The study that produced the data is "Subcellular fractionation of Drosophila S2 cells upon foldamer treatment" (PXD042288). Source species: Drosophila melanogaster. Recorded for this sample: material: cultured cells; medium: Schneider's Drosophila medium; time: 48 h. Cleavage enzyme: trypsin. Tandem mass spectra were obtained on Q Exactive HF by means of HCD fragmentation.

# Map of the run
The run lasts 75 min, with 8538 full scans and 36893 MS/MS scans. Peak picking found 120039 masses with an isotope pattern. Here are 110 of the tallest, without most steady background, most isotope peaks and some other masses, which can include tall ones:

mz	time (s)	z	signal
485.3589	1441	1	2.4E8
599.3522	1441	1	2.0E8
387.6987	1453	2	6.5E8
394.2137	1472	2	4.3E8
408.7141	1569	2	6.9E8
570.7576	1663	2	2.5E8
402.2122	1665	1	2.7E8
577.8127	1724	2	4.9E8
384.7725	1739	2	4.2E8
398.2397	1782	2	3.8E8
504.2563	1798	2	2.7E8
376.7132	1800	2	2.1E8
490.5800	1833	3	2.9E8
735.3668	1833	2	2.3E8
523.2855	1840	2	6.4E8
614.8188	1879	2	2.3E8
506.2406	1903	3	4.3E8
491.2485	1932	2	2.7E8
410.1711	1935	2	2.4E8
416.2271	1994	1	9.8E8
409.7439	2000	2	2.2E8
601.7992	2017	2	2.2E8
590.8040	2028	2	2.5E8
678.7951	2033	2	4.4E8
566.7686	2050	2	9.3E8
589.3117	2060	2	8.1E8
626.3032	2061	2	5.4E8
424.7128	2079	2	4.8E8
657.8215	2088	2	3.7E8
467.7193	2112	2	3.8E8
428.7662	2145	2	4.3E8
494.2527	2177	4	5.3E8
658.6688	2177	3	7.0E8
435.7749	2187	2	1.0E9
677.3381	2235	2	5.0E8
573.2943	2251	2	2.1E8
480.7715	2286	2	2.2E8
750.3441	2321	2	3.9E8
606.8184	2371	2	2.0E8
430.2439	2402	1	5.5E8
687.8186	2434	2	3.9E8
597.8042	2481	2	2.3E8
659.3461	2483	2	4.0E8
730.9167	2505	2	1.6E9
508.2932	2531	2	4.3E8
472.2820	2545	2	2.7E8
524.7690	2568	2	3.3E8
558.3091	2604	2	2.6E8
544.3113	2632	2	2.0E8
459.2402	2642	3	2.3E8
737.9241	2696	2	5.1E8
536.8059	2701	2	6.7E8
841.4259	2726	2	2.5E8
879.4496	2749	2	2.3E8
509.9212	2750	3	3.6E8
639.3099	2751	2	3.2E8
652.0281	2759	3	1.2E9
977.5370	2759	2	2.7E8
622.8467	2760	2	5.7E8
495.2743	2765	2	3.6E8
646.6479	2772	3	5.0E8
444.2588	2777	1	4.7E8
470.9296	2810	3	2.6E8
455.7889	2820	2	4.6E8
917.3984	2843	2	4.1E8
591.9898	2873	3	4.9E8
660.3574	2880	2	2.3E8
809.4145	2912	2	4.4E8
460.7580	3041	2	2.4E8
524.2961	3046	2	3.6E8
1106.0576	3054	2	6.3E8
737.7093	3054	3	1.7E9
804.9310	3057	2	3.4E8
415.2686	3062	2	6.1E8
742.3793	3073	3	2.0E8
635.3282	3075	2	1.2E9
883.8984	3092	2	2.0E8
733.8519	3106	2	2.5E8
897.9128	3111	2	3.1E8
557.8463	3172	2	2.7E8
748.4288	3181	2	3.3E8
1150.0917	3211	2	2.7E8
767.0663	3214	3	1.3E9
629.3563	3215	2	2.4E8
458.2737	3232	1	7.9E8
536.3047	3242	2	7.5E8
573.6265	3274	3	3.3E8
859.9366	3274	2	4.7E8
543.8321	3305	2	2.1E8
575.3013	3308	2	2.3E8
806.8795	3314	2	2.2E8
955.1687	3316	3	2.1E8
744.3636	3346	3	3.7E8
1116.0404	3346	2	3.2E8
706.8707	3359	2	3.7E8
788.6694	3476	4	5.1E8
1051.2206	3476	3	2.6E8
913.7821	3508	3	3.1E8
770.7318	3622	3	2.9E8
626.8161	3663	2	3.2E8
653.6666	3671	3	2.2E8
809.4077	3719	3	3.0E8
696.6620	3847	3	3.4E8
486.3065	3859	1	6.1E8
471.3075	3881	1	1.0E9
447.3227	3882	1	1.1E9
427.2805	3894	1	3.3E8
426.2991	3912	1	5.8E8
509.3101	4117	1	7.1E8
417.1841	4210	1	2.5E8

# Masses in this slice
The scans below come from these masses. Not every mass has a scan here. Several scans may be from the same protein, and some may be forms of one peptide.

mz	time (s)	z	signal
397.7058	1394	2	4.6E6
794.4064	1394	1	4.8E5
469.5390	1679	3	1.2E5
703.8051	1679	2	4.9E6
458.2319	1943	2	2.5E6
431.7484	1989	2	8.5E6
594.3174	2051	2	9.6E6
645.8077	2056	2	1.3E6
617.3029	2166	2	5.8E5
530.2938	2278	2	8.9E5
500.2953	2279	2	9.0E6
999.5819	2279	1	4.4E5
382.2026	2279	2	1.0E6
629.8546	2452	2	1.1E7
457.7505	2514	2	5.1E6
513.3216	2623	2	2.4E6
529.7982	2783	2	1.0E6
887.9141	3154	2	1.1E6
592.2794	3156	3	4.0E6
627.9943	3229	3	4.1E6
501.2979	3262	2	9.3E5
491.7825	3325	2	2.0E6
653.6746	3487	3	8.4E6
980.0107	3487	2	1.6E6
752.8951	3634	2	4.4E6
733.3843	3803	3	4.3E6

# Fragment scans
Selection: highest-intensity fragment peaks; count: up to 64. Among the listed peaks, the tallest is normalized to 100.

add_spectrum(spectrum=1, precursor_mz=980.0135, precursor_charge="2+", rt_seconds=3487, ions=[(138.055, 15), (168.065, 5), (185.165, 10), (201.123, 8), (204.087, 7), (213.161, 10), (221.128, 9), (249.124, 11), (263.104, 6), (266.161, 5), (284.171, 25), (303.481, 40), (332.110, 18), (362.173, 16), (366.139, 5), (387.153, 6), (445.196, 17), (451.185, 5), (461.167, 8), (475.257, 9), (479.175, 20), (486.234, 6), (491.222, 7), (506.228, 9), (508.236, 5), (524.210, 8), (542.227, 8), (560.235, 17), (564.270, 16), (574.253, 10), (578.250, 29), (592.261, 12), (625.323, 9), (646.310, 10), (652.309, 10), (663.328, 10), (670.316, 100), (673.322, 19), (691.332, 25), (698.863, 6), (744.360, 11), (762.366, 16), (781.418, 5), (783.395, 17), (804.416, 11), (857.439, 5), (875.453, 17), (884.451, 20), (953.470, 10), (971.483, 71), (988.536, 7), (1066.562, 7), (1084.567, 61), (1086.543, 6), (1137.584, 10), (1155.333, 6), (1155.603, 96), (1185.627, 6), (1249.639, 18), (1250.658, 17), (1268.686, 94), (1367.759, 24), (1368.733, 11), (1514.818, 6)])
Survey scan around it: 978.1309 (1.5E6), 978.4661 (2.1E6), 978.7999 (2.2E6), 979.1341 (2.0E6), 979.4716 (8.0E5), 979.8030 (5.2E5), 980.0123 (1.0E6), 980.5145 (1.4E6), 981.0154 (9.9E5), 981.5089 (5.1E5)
Ion assignments: 185.165 -> int VI-CO; 201.123 -> b2; 213.161 -> int VI; 263.104 -> int DF; 266.161 -> y2-H2O; 284.171 -> y2; 332.110 -> int SED; 362.173 -> int DFV; 387.153 -> int PSSD; 445.196 -> b4; 475.257 -> int DFVI; 479.175 -> int SEDF; 486.234 -> y4; 524.210 -> int PSSDH; 564.270 -> a5; 574.253 -> b5-H2O; 592.261 -> b5; 652.309 -> y6-H2O; 670.316 -> y6; 673.322 -> b6-H2O; 691.332 -> b6; 783.395 -> y7; 804.416 -> b7; 857.439 -> b8-H2O; 875.453 -> b8; 884.451 -> y8; 953.470 -> y9-H2O; 971.483 -> y9; 988.536 -> b9; 1066.562 -> y10-H2O; 1084.567 -> y10; 1137.584 -> y11-H2O; 1155.603 -> y11; 1268.686 -> y12; 1367.759 -> y13; 1368.733 -> b13-H2O; 1514.818 -> y14
Candidates:
1) ISEDFVIALSTLPSSDHK (fairly high, 90%)

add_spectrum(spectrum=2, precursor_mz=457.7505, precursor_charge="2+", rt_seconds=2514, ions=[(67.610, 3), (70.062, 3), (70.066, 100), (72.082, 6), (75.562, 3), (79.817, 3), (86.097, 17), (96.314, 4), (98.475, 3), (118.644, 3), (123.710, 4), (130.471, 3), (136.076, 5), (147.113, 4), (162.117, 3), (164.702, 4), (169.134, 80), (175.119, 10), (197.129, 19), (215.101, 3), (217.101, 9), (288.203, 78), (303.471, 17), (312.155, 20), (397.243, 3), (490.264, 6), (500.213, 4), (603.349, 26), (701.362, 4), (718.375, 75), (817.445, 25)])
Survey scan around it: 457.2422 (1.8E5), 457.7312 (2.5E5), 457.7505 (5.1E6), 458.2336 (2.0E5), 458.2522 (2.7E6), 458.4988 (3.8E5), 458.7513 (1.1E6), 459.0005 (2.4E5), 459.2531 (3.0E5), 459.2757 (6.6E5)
Ion assignments: 70.066 -> imm. P; 72.082 -> imm. V; 86.097 -> imm. L/I; 169.134 -> a2; 175.119 -> y1; 197.129 -> b2; 288.203 -> y2; 312.155 -> b3; 490.264 -> y4; 603.349 -> y5; 718.375 -> y6; 817.445 -> y7
Candidates:
1) PVDLSDLR (fairly high, 90%)

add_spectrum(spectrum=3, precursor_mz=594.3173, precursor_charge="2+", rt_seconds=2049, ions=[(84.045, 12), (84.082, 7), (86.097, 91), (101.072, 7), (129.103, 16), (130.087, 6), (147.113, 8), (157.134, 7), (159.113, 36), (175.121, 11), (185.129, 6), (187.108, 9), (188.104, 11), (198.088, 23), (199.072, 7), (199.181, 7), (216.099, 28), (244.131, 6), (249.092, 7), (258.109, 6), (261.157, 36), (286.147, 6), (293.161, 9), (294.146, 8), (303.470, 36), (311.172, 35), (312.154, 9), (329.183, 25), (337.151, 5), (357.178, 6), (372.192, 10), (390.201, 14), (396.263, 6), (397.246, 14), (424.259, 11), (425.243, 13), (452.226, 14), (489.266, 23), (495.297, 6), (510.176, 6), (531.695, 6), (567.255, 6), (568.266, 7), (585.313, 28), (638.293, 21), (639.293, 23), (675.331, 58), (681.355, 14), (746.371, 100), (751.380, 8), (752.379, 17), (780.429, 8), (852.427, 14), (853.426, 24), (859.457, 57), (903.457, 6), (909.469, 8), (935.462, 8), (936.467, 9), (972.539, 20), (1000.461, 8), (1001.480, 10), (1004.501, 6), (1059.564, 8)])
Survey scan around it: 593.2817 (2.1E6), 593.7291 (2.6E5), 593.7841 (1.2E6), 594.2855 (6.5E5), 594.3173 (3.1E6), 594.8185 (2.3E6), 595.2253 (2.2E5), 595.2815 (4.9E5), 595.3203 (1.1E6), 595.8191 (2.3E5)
Ion assignments: 84.045 -> imm. E-H2O; 84.082 -> imm. K-NH3; 86.097 -> imm. L/I; 101.072 -> a1; 129.103 -> y1-H2O; 130.087 -> y1-NH3; 147.113 -> y1; 157.134 -> int IA-CO; 185.129 -> int IA; 188.104 -> a2; 198.088 -> b2-H2O; 199.072 -> b2-NH3; 216.099 -> b2; 244.131 -> y2-NH3; 258.109 -> int AGE; 261.157 -> y2; 311.172 -> b3-H2O; 312.154 -> b3-NH3; 329.183 -> b3; 357.178 -> int AGEV; 372.192 -> y3-H2O; 390.201 -> y3; 424.259 -> b4-H2O; 425.243 -> b4-NH3; 489.266 -> y4; 495.297 -> b5-H2O; 585.313 -> precursor-H2O^2; 675.331 -> y6; 681.355 -> b7-H2O; 746.371 -> y7; 780.429 -> b8-H2O; 859.457 -> y8; 909.469 -> b9-H2O; 972.539 -> y9; 1059.564 -> y10
Candidates:
1) QSIIAGEVENK (high, 99%)

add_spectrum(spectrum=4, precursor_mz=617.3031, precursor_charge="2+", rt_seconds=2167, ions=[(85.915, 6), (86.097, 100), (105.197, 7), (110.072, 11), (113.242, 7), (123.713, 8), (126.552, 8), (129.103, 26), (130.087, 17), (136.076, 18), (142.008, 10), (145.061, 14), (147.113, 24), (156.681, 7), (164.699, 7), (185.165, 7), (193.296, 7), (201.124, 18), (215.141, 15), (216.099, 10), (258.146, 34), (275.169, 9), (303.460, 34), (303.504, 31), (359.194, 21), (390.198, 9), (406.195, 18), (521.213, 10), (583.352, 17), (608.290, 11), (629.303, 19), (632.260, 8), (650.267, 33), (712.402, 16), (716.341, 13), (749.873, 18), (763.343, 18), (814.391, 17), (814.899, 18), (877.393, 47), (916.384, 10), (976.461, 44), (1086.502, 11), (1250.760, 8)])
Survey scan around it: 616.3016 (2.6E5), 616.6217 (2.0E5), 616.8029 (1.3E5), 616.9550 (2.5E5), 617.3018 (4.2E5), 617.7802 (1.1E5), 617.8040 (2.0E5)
Ion assignments: 86.097 -> imm. L/I; 129.103 -> y1-H2O; 130.087 -> y1-NH3; 145.061 -> b2; 147.113 -> y1; 258.146 -> b3; 406.195 -> y4; 632.260 -> y6-H2O; 650.267 -> y6; 763.343 -> y7; 877.393 -> y8; 976.461 -> y9
Candidates:
1) SGIVNIEDSGDK (high, 99%)

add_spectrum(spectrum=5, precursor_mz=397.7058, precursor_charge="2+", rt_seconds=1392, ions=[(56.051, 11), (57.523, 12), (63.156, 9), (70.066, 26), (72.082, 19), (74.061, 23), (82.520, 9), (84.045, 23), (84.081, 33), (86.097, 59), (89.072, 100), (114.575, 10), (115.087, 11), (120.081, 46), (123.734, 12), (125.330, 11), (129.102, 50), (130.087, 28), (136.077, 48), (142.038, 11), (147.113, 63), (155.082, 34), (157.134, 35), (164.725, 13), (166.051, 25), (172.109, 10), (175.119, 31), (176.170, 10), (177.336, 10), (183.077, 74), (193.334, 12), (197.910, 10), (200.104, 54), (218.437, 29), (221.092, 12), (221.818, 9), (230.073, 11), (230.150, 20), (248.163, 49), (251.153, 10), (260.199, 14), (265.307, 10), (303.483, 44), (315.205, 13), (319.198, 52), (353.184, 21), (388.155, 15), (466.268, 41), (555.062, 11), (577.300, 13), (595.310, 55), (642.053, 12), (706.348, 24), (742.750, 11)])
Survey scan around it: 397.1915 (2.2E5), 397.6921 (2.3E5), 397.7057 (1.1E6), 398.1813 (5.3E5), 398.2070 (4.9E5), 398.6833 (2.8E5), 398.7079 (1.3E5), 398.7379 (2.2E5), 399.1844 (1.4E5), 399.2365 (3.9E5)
Ion assignments: 74.061 -> imm. T; 84.045 -> imm. E-H2O; 84.081 -> imm. K-NH3; 120.081 -> imm. F; 129.102 -> y1-H2O; 130.087 -> y1-NH3; 147.113 -> y1; 172.109 -> a2; 183.077 -> b2-NH3; 200.104 -> b2; 230.150 -> y2-H2O; 248.163 -> y2; 319.198 -> y3; 353.184 -> y6-H2O^2; 466.268 -> y4; 577.300 -> y5-H2O; 595.310 -> y5; 706.348 -> y6-NH3
Candidates:
1) AQEFATK (high, 99%)

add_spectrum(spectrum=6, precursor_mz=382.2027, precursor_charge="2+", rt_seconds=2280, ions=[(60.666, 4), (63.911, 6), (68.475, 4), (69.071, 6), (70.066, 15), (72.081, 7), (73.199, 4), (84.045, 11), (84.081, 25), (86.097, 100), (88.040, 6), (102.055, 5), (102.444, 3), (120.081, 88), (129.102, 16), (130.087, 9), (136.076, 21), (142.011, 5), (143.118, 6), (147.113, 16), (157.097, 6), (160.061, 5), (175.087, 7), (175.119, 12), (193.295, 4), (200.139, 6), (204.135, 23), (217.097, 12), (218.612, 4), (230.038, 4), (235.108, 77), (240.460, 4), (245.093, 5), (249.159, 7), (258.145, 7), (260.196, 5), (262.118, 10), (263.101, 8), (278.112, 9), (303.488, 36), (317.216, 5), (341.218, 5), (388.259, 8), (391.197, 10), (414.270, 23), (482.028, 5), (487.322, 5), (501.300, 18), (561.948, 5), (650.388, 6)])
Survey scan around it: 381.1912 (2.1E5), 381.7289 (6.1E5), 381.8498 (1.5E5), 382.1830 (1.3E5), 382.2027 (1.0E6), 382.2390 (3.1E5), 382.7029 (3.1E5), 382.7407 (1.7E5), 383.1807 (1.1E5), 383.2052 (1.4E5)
Ion assignments: 70.066 -> imm. P; 84.081 -> imm. K-NH3; 86.097 -> imm. L/I; 88.040 -> a1; 120.081 -> imm. F; 129.102 -> y1-H2O; 130.087 -> y1-NH3; 147.113 -> y1; 204.135 -> y2; 235.108 -> a2; 245.093 -> b2-H2O; 263.101 -> b2; 317.216 -> y3; 414.270 -> y4; 501.300 -> y5
Candidates:
1) DFSPLGK (fairly high, 85%)

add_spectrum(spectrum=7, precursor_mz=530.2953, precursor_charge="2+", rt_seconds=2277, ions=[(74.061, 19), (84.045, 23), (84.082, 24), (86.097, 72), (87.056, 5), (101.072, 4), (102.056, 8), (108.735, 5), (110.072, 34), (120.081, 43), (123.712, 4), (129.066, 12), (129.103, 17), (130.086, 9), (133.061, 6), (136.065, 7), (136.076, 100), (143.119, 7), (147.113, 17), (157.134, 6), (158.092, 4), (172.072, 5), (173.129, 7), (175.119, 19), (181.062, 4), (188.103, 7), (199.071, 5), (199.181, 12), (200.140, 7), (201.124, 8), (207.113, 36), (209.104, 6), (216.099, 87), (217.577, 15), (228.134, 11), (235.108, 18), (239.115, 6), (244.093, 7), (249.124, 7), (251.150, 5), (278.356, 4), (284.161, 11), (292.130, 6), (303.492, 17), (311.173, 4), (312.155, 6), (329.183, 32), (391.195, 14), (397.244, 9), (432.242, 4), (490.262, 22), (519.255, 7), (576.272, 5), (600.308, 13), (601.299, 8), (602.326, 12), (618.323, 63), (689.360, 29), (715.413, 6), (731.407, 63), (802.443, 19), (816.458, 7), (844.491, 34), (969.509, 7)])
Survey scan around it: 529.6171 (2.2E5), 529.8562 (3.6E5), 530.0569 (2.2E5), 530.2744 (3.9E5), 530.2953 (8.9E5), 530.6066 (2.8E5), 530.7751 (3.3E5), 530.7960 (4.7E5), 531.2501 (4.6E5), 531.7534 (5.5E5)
Ion assignments: 84.045 -> imm. Q-NH3; 86.097 -> imm. L/I; 101.072 -> a1; 158.092 -> y1-NH3; 173.129 -> int SL-CO; 175.119 -> y1; 188.103 -> a2; 199.071 -> b2-NH3; 201.124 -> int SL; 216.099 -> b2; 244.093 -> int QD; 311.173 -> b3-H2O; 312.155 -> b3-NH3; 329.183 -> b3; 490.262 -> y4; 600.308 -> y5-H2O; 601.299 -> y5-NH3; 618.323 -> y5; 731.407 -> y6; 844.491 -> y7
Candidates:
1) QSLIQDLSR (high, 99%)

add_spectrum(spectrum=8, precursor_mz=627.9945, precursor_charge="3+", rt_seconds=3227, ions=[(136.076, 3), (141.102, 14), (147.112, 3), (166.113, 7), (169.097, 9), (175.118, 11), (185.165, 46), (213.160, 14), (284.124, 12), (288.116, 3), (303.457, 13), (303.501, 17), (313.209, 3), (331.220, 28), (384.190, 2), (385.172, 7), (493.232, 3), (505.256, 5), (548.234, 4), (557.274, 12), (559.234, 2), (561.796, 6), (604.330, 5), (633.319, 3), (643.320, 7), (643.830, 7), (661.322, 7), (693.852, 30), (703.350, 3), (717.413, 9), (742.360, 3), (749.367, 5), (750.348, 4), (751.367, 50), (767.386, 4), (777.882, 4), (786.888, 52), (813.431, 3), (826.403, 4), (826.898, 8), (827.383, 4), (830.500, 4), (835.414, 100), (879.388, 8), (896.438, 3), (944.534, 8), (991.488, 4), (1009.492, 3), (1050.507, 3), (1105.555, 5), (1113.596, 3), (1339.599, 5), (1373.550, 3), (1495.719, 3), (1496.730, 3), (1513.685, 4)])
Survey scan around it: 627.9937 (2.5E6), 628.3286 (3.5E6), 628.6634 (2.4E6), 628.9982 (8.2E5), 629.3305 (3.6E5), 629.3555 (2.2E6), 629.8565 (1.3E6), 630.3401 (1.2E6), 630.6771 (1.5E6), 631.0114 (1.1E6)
Ion assignments: 136.076 -> imm. Y; 141.102 -> int PA-CO; 166.113 -> y2^2; 169.097 -> int PA; 175.118 -> y1; 185.165 -> a2; 213.160 -> b2; 284.124 -> int PAD; 313.209 -> y2-H2O; 331.220 -> y2; 384.190 -> y6^2; 385.172 -> int PADT; 493.232 -> int DTYL; 505.256 -> y8^2; 548.234 -> int PADTY; 557.274 -> y14^3; 561.796 -> y9^2; 643.320 -> y10^2; 661.322 -> int PADTYL; 693.852 -> y11^2; 742.360 -> y12-H2O^2; 749.367 -> y6-H2O; 750.348 -> y6-NH3; 751.367 -> y12^2; 767.386 -> y6; 777.882 -> y13-H2O^2; 786.888 -> y13^2; 826.403 -> y14-H2O^2; 826.898 -> y14-NH3^2; 835.414 -> y14^2; 879.388 -> y7-NH3; 991.488 -> y8-H2O; 1009.492 -> y8; 1105.555 -> y9-NH3
Candidates:
1) VIPADTYLIEFSSDRR (high, 99%)

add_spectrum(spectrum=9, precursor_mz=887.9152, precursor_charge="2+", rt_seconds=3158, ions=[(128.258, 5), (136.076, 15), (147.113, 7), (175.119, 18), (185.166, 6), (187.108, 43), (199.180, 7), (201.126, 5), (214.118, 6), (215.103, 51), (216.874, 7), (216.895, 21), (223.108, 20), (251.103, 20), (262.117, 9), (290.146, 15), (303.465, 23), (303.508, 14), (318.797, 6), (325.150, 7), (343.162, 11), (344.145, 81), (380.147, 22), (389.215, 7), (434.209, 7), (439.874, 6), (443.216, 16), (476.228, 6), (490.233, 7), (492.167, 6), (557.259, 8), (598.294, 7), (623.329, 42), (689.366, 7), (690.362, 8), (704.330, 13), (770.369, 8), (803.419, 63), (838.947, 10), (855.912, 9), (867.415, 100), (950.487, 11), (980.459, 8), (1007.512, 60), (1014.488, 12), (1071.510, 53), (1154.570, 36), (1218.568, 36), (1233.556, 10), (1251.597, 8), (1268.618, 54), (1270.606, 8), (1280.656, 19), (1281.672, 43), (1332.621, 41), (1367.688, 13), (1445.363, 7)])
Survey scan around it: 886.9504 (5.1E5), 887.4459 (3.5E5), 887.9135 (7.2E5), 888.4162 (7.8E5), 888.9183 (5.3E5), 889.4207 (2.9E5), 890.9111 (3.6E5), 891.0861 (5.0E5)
Ion assignments: 175.119 -> y1; 187.108 -> a2; 214.118 -> int VN; 215.103 -> b2; 262.117 -> int NF; 290.146 -> y2; 325.150 -> int EVN-H2O; 343.162 -> int EVN; 344.145 -> b3; 389.215 -> y3; 434.209 -> y7^2; 443.216 -> b4; 490.233 -> int EVNF; 557.259 -> b5; 623.329 -> y5; 704.330 -> b6; 770.369 -> y6; 803.419 -> y7-CH4SO; 867.415 -> y7; 950.487 -> y8-CH4SO; 1007.512 -> y9-CH4SO; 1014.488 -> y8; 1071.510 -> y9; 1218.568 -> y10; 1268.618 -> y11-CH4SO; 1332.621 -> y11; 1367.688 -> y12-CH4SO
Candidates:
1) DVEVNFGFPM[Oxidation]PHVDR (high, 99%)

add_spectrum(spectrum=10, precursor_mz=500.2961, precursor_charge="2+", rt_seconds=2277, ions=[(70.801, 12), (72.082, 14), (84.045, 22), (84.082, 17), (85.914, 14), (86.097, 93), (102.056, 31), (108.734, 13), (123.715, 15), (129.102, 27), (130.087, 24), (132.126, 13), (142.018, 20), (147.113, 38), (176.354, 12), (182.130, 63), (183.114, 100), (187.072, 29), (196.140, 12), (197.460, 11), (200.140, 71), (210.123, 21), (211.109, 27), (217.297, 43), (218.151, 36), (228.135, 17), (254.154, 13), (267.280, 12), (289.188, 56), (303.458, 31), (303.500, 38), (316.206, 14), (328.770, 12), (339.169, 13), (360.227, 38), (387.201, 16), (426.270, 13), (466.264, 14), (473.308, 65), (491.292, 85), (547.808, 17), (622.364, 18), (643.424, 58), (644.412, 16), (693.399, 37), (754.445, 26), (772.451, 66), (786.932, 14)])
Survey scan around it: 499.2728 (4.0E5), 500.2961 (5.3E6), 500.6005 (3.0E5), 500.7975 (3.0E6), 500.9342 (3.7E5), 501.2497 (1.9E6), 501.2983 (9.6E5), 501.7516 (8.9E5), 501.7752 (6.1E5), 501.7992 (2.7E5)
Ion assignments: 72.082 -> imm. V; 84.045 -> imm. E-H2O; 84.082 -> imm. K-NH3; 86.097 -> imm. L/I; 102.056 -> imm. E; 129.102 -> y1-H2O; 130.087 -> y1-NH3; 147.113 -> y1; 187.072 -> int EG; 200.140 -> a2; 210.123 -> b2-H2O; 211.109 -> b2-NH3; 218.151 -> y2; 228.135 -> b2; 289.188 -> y3; 339.169 -> b3-H2O; 360.227 -> y4; 473.308 -> y5; 491.292 -> precursor-H2O^2; 622.364 -> b6-H2O; 643.424 -> y7; 693.399 -> b7-H2O; 754.445 -> y8-H2O; 772.451 -> y8
Candidates:
1) QVEGILAAAK (high, 99%)

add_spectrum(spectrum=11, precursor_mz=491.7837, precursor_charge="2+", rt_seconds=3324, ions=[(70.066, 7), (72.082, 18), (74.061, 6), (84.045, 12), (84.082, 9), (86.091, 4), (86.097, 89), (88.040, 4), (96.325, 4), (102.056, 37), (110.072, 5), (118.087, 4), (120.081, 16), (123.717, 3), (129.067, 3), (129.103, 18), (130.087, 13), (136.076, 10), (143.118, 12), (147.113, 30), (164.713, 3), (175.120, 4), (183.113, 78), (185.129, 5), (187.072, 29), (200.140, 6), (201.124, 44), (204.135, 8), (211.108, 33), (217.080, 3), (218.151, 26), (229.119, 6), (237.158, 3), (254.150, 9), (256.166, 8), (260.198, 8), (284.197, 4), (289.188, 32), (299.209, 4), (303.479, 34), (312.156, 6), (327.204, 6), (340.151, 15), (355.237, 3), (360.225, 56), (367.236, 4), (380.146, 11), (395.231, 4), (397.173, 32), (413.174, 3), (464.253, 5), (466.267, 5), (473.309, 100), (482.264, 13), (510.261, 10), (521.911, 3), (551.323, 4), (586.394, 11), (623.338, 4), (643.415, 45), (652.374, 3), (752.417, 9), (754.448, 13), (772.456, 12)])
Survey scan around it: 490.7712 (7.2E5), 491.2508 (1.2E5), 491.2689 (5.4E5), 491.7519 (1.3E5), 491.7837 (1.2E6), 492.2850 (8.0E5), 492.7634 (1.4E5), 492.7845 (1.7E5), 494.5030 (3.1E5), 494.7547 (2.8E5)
Relative to scan 10, the neutral mass is about 17.02 Da lighter. Recurring here: that scan's y1, y2, y3, y4, y5, y7 and y8. Shifted by that mass: that scan's b2 to 211.108.
Ion assignments: 72.082 -> imm. V; 84.045 -> a1; 84.082 -> imm. K-NH3; 86.097 -> imm. L/I; 102.056 -> imm. E; 129.103 -> y1-H2O; 130.087 -> y1-NH3; 147.113 -> y1; 183.113 -> a2; 185.129 -> int LA; 187.072 -> int EG; 200.140 -> y2-H2O; 201.124 -> y2-NH3; 211.108 -> b2; 218.151 -> y2; 229.119 -> int VE; 237.158 -> y5^2; 256.166 -> int LAA; 284.197 -> int GIL; 289.188 -> y3; 312.156 -> a3; 327.204 -> int LAAA; 340.151 -> b3; 355.237 -> int GILA; 360.225 -> y4; 380.146 -> b4-NH3; 397.173 -> b4; 473.309 -> y5; 482.264 -> a5; 510.261 -> b5; 586.394 -> y6; 623.338 -> b6; 643.415 -> y7; 754.448 -> y8-H2O; 772.456 -> y8
Candidates:
1) [Gln->pyro-Glu]-QVEGILAAAK (high, 99%)

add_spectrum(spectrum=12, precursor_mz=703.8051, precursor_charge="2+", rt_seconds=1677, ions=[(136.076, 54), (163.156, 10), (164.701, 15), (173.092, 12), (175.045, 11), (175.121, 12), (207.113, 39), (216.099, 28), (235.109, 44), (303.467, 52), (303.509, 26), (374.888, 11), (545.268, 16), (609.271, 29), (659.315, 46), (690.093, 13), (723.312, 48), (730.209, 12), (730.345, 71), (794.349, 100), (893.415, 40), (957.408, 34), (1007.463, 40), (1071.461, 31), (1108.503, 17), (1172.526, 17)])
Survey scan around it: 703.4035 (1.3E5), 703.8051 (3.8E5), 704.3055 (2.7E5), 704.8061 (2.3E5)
Ion assignments: 136.076 -> imm. Y; 173.092 -> int AT; 175.121 -> y1; 207.113 -> a2; 216.099 -> int TN; 235.109 -> b2; 545.268 -> y5-CH4SO; 609.271 -> y5; 659.315 -> y6-CH4SO; 723.312 -> y6; 794.349 -> y7; 893.415 -> y8-CH4SO; 957.408 -> y8; 1007.463 -> y9-CH4SO; 1071.461 -> y9; 1108.503 -> y10-CH4SO
Candidates:
1) YATNYANSEAM[Oxidation]R (high, 99%)

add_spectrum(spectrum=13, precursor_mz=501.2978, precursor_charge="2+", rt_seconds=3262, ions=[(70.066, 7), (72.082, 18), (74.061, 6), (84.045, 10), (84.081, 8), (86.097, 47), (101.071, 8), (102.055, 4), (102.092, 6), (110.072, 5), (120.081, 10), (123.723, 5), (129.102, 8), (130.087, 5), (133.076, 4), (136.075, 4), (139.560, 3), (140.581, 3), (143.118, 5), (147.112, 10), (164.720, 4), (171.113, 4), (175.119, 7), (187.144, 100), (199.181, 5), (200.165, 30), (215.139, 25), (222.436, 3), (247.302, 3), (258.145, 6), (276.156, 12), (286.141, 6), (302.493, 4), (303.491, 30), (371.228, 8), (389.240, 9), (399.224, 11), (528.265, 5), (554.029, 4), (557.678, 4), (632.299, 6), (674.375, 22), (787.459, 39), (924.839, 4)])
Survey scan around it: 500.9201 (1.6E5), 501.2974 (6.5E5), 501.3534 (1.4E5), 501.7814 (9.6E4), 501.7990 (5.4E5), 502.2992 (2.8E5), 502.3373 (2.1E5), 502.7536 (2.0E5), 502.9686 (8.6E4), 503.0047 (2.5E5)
Ion assignments: 74.061 -> a1; 84.045 -> imm. E-H2O; 84.081 -> imm. K-NH3; 86.097 -> imm. L/I; 102.055 -> imm. E; 129.102 -> y1-H2O; 130.087 -> y1-NH3; 143.118 -> int LG-CO; 147.112 -> y1; 171.113 -> int LG; 187.144 -> a2; 215.139 -> b2; 258.145 -> y2-H2O; 276.156 -> y2; 286.141 -> int LGD; 371.228 -> y3-H2O; 389.240 -> y3; 399.224 -> int LLGD; 674.375 -> y6; 787.459 -> y7
Candidates:
1) TLLGDLIEK (high, 99%)

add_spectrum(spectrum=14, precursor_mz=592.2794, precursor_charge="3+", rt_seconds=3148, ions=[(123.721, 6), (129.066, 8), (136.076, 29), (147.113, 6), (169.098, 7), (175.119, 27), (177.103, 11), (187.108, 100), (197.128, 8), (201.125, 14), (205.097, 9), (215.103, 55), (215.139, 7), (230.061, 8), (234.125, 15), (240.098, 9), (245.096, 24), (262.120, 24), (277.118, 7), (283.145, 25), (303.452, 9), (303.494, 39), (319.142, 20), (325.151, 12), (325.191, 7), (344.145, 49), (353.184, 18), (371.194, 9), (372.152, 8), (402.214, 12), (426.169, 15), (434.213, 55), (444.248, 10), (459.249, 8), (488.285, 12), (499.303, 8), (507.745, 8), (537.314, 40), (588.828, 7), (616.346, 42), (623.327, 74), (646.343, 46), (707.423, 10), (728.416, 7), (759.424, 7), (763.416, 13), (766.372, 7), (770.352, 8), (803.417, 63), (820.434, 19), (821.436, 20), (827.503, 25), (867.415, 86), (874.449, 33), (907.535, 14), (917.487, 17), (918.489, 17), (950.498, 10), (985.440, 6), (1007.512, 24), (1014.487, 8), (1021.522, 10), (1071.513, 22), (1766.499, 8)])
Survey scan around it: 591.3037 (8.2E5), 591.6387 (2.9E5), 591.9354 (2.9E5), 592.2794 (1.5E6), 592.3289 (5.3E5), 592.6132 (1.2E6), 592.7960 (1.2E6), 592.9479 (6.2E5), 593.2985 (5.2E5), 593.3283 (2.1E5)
The same neutral mass as scan 9, at another charge and at about the same time. The peaks in common include scan 9's b3, y1, y5, y6, y7, y7^2, y8 and y9.
Ion assignments: 175.119 -> y1; 187.108 -> a2; 215.103 -> b2; 319.142 -> int NFG; 344.145 -> b3; 402.214 -> y7-CH4SO^2; 434.213 -> y7^2; 507.745 -> y8^2; 623.327 -> y5; 770.352 -> y6; 803.417 -> y7-CH4SO; 867.415 -> y7; 1007.512 -> y9-CH4SO; 1014.487 -> y8; 1071.513 -> y9
Candidates:
1) DVEVNFGFPM[Oxidation]PHVDR (high, 99%)
Another precursor seems to contribute: YFDLPSIDSK/2 at m/z 592.80, with 147.113 -> y1; 426.169 -> b3; 646.343 -> y6; 759.424 -> y7; 874.449 -> y8; 1021.522 -> y9

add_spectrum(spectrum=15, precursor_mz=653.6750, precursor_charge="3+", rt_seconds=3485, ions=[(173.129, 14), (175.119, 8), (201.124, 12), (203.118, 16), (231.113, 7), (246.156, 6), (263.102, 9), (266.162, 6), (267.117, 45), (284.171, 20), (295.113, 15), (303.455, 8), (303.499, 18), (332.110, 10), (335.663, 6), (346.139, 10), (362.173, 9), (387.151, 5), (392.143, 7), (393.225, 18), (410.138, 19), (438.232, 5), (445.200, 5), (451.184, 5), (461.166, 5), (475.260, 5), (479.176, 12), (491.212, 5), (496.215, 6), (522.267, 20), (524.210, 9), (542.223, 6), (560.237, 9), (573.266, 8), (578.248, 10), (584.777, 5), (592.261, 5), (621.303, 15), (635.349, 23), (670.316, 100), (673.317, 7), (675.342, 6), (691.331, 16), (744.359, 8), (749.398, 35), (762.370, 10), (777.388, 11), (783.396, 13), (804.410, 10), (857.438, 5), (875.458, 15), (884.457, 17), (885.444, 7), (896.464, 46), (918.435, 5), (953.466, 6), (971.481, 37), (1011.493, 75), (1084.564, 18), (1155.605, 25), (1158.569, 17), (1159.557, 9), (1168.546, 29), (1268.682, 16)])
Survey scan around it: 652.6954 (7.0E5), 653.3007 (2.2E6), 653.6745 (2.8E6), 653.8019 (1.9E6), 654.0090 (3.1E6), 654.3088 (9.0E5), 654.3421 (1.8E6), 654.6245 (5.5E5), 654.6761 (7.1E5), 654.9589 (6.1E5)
Same neutral mass as scan 1, at another charge and at about the same time. Shared peaks include that scan's y2, y6, y7, y8, y9, y10, y11 and y12.
Ion assignments: 173.129 -> a2; 201.124 -> b2; 263.102 -> int DF; 266.162 -> y2-H2O; 284.171 -> y2; 332.110 -> int SED; 335.663 -> y6^2; 362.173 -> int DFV; 387.151 -> int PSSD; 445.200 -> b4; 479.176 -> int SEDF; 491.212 -> int EDFV; 524.210 -> int PSSDH; 573.266 -> y5; 592.261 -> b5; 670.316 -> y6; 673.317 -> b6-H2O; 691.331 -> b6; 749.398 -> y14-NH3^2; 783.396 -> y7; 804.410 -> b7; 857.438 -> b8-H2O; 875.458 -> b8; 884.457 -> y8; 953.466 -> y9-H2O; 971.481 -> y9; 1084.564 -> y10; 1155.605 -> y11; 1268.682 -> y12
Candidates:
1) ISEDFVIALSTLPSSDHK (high, 99%)

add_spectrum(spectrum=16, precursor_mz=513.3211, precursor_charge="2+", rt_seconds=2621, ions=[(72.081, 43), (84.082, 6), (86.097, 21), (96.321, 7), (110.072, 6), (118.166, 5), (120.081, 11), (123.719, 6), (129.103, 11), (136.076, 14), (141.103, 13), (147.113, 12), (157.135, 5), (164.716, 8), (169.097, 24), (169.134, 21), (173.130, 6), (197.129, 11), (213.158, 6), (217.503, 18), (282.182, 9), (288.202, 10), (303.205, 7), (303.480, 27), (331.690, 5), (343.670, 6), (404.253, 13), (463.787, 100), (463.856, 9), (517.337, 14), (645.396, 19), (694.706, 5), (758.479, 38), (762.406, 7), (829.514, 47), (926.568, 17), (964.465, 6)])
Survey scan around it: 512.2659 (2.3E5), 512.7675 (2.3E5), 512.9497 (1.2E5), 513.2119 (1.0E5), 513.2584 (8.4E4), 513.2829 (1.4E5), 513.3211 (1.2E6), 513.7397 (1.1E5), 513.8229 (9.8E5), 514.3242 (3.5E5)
Ion assignments: 72.081 -> imm. V; 84.082 -> imm. K-NH3; 86.097 -> imm. L/I; 129.103 -> y1-H2O; 141.103 -> int PA-CO; 147.113 -> y1; 169.097 -> int PA; 169.134 -> a2; 197.129 -> b2; 282.182 -> int PAL; 303.205 -> y3; 404.253 -> y4; 463.787 -> y9^2; 517.337 -> y5; 645.396 -> y6; 758.479 -> y7; 829.514 -> y8; 926.568 -> y9
Candidates:
1) VPALQLTGVK (high, 99%)

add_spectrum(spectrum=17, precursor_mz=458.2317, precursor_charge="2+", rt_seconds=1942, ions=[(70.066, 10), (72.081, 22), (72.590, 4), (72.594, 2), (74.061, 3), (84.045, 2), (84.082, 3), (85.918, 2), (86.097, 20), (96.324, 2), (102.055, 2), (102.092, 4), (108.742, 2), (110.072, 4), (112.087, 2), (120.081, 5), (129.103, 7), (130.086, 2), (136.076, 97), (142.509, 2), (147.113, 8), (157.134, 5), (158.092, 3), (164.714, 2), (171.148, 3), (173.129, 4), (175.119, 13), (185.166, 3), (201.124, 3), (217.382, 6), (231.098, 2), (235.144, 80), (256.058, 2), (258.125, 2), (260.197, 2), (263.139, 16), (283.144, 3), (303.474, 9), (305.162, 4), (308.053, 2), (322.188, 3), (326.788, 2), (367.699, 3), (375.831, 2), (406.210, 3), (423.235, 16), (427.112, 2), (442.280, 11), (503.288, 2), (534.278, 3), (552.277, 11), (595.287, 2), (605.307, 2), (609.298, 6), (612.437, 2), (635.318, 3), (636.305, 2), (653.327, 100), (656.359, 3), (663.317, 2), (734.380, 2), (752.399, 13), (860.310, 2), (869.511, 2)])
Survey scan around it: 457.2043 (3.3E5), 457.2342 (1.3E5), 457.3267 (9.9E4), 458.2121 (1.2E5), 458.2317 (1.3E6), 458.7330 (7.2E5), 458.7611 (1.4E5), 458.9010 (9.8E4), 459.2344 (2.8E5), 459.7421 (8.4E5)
Ion assignments: 72.081 -> imm. V; 74.061 -> imm. T; 84.045 -> imm. E-H2O; 102.055 -> imm. E; 112.087 -> imm. R-NH3; 120.081 -> imm. F; 136.076 -> imm. Y; 158.092 -> y1-NH3; 173.129 -> int VT-CO; 175.119 -> y1; 201.124 -> int VT; 231.098 -> int TE; 235.144 -> a2; 263.139 -> b2; 305.162 -> y2-NH3; 322.188 -> y2; 367.699 -> y6-H2O^2; 406.210 -> y3-NH3; 423.235 -> y3; 552.277 -> y4; 635.318 -> y5-H2O; 636.305 -> y5-NH3; 653.327 -> y5; 734.380 -> y6-H2O; 752.399 -> y6
Candidates:
1) YVTETFR (high, 99%)

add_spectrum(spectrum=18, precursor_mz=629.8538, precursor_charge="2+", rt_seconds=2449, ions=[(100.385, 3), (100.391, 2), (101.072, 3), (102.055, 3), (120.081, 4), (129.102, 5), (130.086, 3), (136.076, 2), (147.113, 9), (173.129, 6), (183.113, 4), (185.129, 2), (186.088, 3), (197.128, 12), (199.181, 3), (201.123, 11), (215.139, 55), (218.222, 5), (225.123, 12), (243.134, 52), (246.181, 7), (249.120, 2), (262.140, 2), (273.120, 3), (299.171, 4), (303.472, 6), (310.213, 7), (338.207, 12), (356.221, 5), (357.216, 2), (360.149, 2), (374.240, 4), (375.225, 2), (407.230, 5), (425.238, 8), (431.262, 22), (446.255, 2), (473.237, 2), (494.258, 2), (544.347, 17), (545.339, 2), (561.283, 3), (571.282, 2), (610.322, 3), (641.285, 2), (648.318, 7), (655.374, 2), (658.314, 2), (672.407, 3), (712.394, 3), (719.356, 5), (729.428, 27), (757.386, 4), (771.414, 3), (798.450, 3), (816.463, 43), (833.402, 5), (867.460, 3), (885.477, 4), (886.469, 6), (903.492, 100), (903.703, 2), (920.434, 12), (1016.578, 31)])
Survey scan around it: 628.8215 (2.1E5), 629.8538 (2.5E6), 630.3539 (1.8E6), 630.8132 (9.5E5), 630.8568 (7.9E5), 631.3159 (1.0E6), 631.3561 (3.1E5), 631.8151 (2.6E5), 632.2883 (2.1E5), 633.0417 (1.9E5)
Ion assignments: 101.072 -> imm. Q; 102.055 -> a1; 129.102 -> y1-H2O; 130.086 -> y1-NH3; 147.113 -> y1; 173.129 -> int IS-CO; 183.113 -> int IS-H2O; 186.088 -> int GQ; 201.123 -> int IS; 215.139 -> a2; 225.123 -> b2-H2O; 243.134 -> b2; 246.181 -> y2; 273.120 -> int SGQ; 299.171 -> int GQL; 338.207 -> b3-H2O; 356.221 -> b3; 357.216 -> y3-NH3; 374.240 -> y3; 425.238 -> b4-H2O; 431.262 -> y4; 544.347 -> y5; 655.374 -> y6-NH3; 672.407 -> y6; 712.394 -> y7-NH3; 729.428 -> y7; 798.450 -> y8-H2O; 816.463 -> y8; 867.460 -> b9-H2O; 885.477 -> b9; 886.469 -> y9-NH3; 903.492 -> y9; 1016.578 -> y10
Candidates:
1) ELISSGQLGQVK (high, 99%)

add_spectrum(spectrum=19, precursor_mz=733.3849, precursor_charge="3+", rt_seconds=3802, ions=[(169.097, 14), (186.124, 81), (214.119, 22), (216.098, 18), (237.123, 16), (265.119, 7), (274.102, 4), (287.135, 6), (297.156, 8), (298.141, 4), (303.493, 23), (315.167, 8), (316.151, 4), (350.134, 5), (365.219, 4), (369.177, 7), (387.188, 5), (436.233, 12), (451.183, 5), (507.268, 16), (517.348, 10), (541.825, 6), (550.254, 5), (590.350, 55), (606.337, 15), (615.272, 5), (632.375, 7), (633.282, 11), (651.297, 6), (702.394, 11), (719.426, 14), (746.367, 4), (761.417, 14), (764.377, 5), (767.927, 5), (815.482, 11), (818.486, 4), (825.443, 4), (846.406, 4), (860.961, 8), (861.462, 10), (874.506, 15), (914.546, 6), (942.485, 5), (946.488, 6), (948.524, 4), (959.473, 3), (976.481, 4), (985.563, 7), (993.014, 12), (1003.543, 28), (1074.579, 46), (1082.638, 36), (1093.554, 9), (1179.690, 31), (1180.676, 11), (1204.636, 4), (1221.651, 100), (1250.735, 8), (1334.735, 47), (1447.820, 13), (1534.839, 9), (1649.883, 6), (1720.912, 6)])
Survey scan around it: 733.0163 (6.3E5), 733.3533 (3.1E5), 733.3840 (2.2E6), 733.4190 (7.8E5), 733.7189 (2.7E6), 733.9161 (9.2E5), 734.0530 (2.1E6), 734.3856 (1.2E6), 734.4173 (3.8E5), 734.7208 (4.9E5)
Ion assignments: 186.124 -> a2; 214.119 -> b2; 237.123 -> int TY-CO; 265.119 -> int TY; 274.102 -> int ADS; 297.156 -> b3-H2O; 298.141 -> b3-NH3; 315.167 -> b3; 316.151 -> int DSL; 350.134 -> int YAD; 387.188 -> int ADSL; 451.183 -> int TYAD; 517.348 -> y4; 632.375 -> y5; 761.417 -> y6; 767.927 -> y13^2; 825.443 -> y14^2; 846.406 -> b8-H2O; 860.961 -> y15^2; 861.462 -> y15^2+i; 874.506 -> y7; 942.485 -> y16^2; 993.014 -> y17^2; 1003.543 -> y8; 1074.579 -> y9; 1221.651 -> y10; 1334.735 -> y11; 1447.820 -> y12; 1534.839 -> y13; 1649.883 -> y14; 1720.912 -> y15
Candidates:
1) NVTYADSLIFAEIEDTIRK (high, 99%)
Another precursor seems to contribute: DGSLNYIEENDEVLVAGFGR/3 at m/z 733.02, with 436.233 -> y4; 507.268 -> y5; 606.337 -> y6; 719.426 -> y7; 818.486 -> y8

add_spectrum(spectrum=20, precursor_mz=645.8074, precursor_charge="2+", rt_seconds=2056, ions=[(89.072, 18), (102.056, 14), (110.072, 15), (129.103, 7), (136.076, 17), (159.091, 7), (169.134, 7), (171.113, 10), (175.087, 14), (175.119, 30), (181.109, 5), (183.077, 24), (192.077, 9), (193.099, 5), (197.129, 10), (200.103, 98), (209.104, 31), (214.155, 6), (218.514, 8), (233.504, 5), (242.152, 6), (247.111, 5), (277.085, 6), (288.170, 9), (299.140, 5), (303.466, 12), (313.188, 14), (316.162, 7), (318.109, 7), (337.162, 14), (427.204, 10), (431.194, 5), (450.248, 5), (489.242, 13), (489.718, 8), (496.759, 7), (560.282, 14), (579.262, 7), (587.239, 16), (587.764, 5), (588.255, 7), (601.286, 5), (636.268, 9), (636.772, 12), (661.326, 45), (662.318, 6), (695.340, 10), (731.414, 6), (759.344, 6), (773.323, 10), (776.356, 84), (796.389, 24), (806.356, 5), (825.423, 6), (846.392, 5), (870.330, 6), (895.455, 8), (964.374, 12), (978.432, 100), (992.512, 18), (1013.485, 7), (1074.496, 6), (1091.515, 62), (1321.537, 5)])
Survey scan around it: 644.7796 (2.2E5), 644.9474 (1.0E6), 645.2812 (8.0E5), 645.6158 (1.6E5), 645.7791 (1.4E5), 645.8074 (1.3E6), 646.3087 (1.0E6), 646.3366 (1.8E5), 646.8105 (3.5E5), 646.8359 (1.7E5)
Ion assignments: 102.056 -> imm. E; 175.119 -> y1; 200.103 -> b3; 313.188 -> b4; 489.718 -> y8^2; 978.432 -> y8; 1074.496 -> y9-NH3; 1091.515 -> y9
Candidates:
1) GAAINELM[Oxidation]DQGR (medium, 80%)
Another precursor seems to contribute: IGEPVTYENAAK/2 at m/z 646.33, with 171.113 -> b2; 695.340 -> y6; 796.389 -> y7; 895.455 -> y8; 992.512 -> y9

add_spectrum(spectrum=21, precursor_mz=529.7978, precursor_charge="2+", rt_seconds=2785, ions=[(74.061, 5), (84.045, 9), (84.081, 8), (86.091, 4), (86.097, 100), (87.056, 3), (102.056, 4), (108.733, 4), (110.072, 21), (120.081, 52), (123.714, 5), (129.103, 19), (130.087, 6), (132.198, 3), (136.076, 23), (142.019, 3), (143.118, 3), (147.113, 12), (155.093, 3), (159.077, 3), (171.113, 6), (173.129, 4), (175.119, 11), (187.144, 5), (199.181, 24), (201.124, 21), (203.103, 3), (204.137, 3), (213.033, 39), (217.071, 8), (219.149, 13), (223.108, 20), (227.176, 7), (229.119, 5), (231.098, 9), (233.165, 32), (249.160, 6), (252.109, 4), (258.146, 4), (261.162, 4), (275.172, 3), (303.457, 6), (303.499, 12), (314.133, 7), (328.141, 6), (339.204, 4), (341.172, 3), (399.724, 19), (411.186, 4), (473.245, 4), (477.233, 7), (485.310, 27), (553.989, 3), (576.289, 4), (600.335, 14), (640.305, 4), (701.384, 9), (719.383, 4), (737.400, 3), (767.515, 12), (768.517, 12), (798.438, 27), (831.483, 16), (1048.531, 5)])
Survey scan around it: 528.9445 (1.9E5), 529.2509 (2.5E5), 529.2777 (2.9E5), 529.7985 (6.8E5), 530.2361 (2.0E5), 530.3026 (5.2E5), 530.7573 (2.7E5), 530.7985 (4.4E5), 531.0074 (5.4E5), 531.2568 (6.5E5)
Ion assignments: 74.061 -> imm. T; 84.045 -> imm. Q-NH3; 84.081 -> imm. K-NH3; 86.097 -> imm. L/I; 120.081 -> imm. F; 129.103 -> y1-H2O; 130.087 -> y1-NH3; 147.113 -> y1; 233.165 -> a2; 258.146 -> y2-NH3; 261.162 -> b2; 275.172 -> y2; 339.204 -> int PLQ; 399.724 -> y7^2; 411.186 -> int PTDP; 485.310 -> y4; 600.335 -> y5; 701.384 -> y6; 798.438 -> y7
Candidates:
1) LFPTDPLQK (high, 99%)

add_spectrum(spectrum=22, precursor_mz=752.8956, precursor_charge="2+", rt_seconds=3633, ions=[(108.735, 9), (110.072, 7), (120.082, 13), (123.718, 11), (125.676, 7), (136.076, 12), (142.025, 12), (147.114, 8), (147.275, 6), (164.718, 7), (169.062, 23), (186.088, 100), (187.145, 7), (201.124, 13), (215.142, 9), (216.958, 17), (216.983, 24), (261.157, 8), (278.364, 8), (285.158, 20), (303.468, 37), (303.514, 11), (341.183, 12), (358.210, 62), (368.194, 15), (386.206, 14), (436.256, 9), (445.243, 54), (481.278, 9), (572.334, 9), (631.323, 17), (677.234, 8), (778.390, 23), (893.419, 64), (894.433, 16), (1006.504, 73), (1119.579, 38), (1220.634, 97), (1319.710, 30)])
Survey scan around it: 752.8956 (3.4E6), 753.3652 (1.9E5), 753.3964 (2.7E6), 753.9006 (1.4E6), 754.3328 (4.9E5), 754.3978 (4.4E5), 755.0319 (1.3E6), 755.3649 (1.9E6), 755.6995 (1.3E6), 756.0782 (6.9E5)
Ion assignments: 120.082 -> imm. F; 147.114 -> y1; 169.062 -> b2-NH3; 186.088 -> b2; 187.145 -> int TL-CO; 201.124 -> int VT; 215.142 -> int TL; 261.157 -> y2; 285.158 -> b3; 341.183 -> y3-NH3; 358.210 -> y3; 368.194 -> b4-H2O; 386.206 -> b4; 445.243 -> y4; 481.278 -> b5-H2O; 631.323 -> y5; 778.390 -> y6; 893.419 -> y7; 1006.504 -> y8; 1119.579 -> y9; 1220.634 -> y10; 1319.710 -> y11
Candidates:
1) GQVTLIDFWSPNK (high, 99%)

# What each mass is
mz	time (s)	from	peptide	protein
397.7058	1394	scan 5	AQEFATK	Trans-1,2-dihydrobenzene-1,2-diol dehydrogenase (Q9VQB4)
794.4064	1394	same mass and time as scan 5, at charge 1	AQEFATK	Trans-1,2-dihydrobenzene-1,2-diol dehydrogenase (Q9VQB4)
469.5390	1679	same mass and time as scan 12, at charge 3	YATNYANSEAM[Oxidation]R	Trans-1,2-dihydrobenzene-1,2-diol dehydrogenase (Q9VQB4)
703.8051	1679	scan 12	YATNYANSEAM[Oxidation]R	Trans-1,2-dihydrobenzene-1,2-diol dehydrogenase (Q9VQB4)
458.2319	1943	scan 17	YVTETFR	tun
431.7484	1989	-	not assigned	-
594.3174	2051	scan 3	QSIIAGEVENK	Trans-1,2-dihydrobenzene-1,2-diol dehydrogenase (Q9VQB4)
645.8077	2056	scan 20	GAAINELM[Oxidation]DQGR (uncertain)	Msp300, if the peptide is right
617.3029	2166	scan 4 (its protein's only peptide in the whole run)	SGIVNIEDSGDK	Csl4 (rests on one peptide)
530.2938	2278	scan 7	QSLIQDLSR	Msp300
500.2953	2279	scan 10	QVEGILAAAK	Trans-1,2-dihydrobenzene-1,2-diol dehydrogenase (Q9VQB4)
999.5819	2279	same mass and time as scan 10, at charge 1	QVEGILAAAK	Trans-1,2-dihydrobenzene-1,2-diol dehydrogenase (Q9VQB4)
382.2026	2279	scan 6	DFSPLGK	IP16242p (Q29QZ8)
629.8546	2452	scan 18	ELISSGQLGQVK	Trans-1,2-dihydrobenzene-1,2-diol dehydrogenase (Q9VQB4)
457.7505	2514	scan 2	PVDLSDLR	-
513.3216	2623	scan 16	VPALQLTGVK	IP16242p (Q29QZ8)
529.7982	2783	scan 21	LFPTDPLQK	IP16242p (Q29QZ8)
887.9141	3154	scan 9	DVEVNFGFPM[Oxidation]PHVDR	Trans-1,2-dihydrobenzene-1,2-diol dehydrogenase (Q9VQB4)
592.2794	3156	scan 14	DVEVNFGFPM[Oxidation]PHVDR	Trans-1,2-dihydrobenzene-1,2-diol dehydrogenase (Q9VQB4)
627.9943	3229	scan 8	VIPADTYLIEFSSDRR	tun
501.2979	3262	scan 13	TLLGDLIEK	PlexA
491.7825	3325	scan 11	[Gln->pyro-Glu]-QVEGILAAAK	Trans-1,2-dihydrobenzene-1,2-diol dehydrogenase (Q9VQB4)
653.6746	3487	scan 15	ISEDFVIALSTLPSSDHK	Trans-1,2-dihydrobenzene-1,2-diol dehydrogenase (Q9VQB4)
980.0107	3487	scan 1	ISEDFVIALSTLPSSDHK	Trans-1,2-dihydrobenzene-1,2-diol dehydrogenase (Q9VQB4)
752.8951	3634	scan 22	GQVTLIDFWSPNK	Trans-1,2-dihydrobenzene-1,2-diol dehydrogenase (Q9VQB4)
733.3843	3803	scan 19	NVTYADSLIFAEIEDTIRK	Trans-1,2-dihydrobenzene-1,2-diol dehydrogenase (Q9VQB4)

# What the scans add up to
- Scans 1, 3, 5, 9, 10, 11, 12, 14, 15, 18, 19 and 22: 9 peptides of Trans-1,2-dihydrobenzene-1,2-diol dehydrogenase (Dmel\CG3609, Q9VQB4). These scans cover residues 15-32, 44-50, 107-116, 139-165, 246-258, 276-287 and 295-324 of its 335 residues.
- Scans 6, 16 and 21: 3 peptides of IP16242p (Q29QZ8). These scans cover residues 79-95 and 119-127 of its 266 residues.
- Scans 8 and 17: 2 peptides of Protein N-terminal glutamine amidohydrolase (tun, Q7K2Y9). These scans cover residues 104-110 and 125-140 of its 205 residues.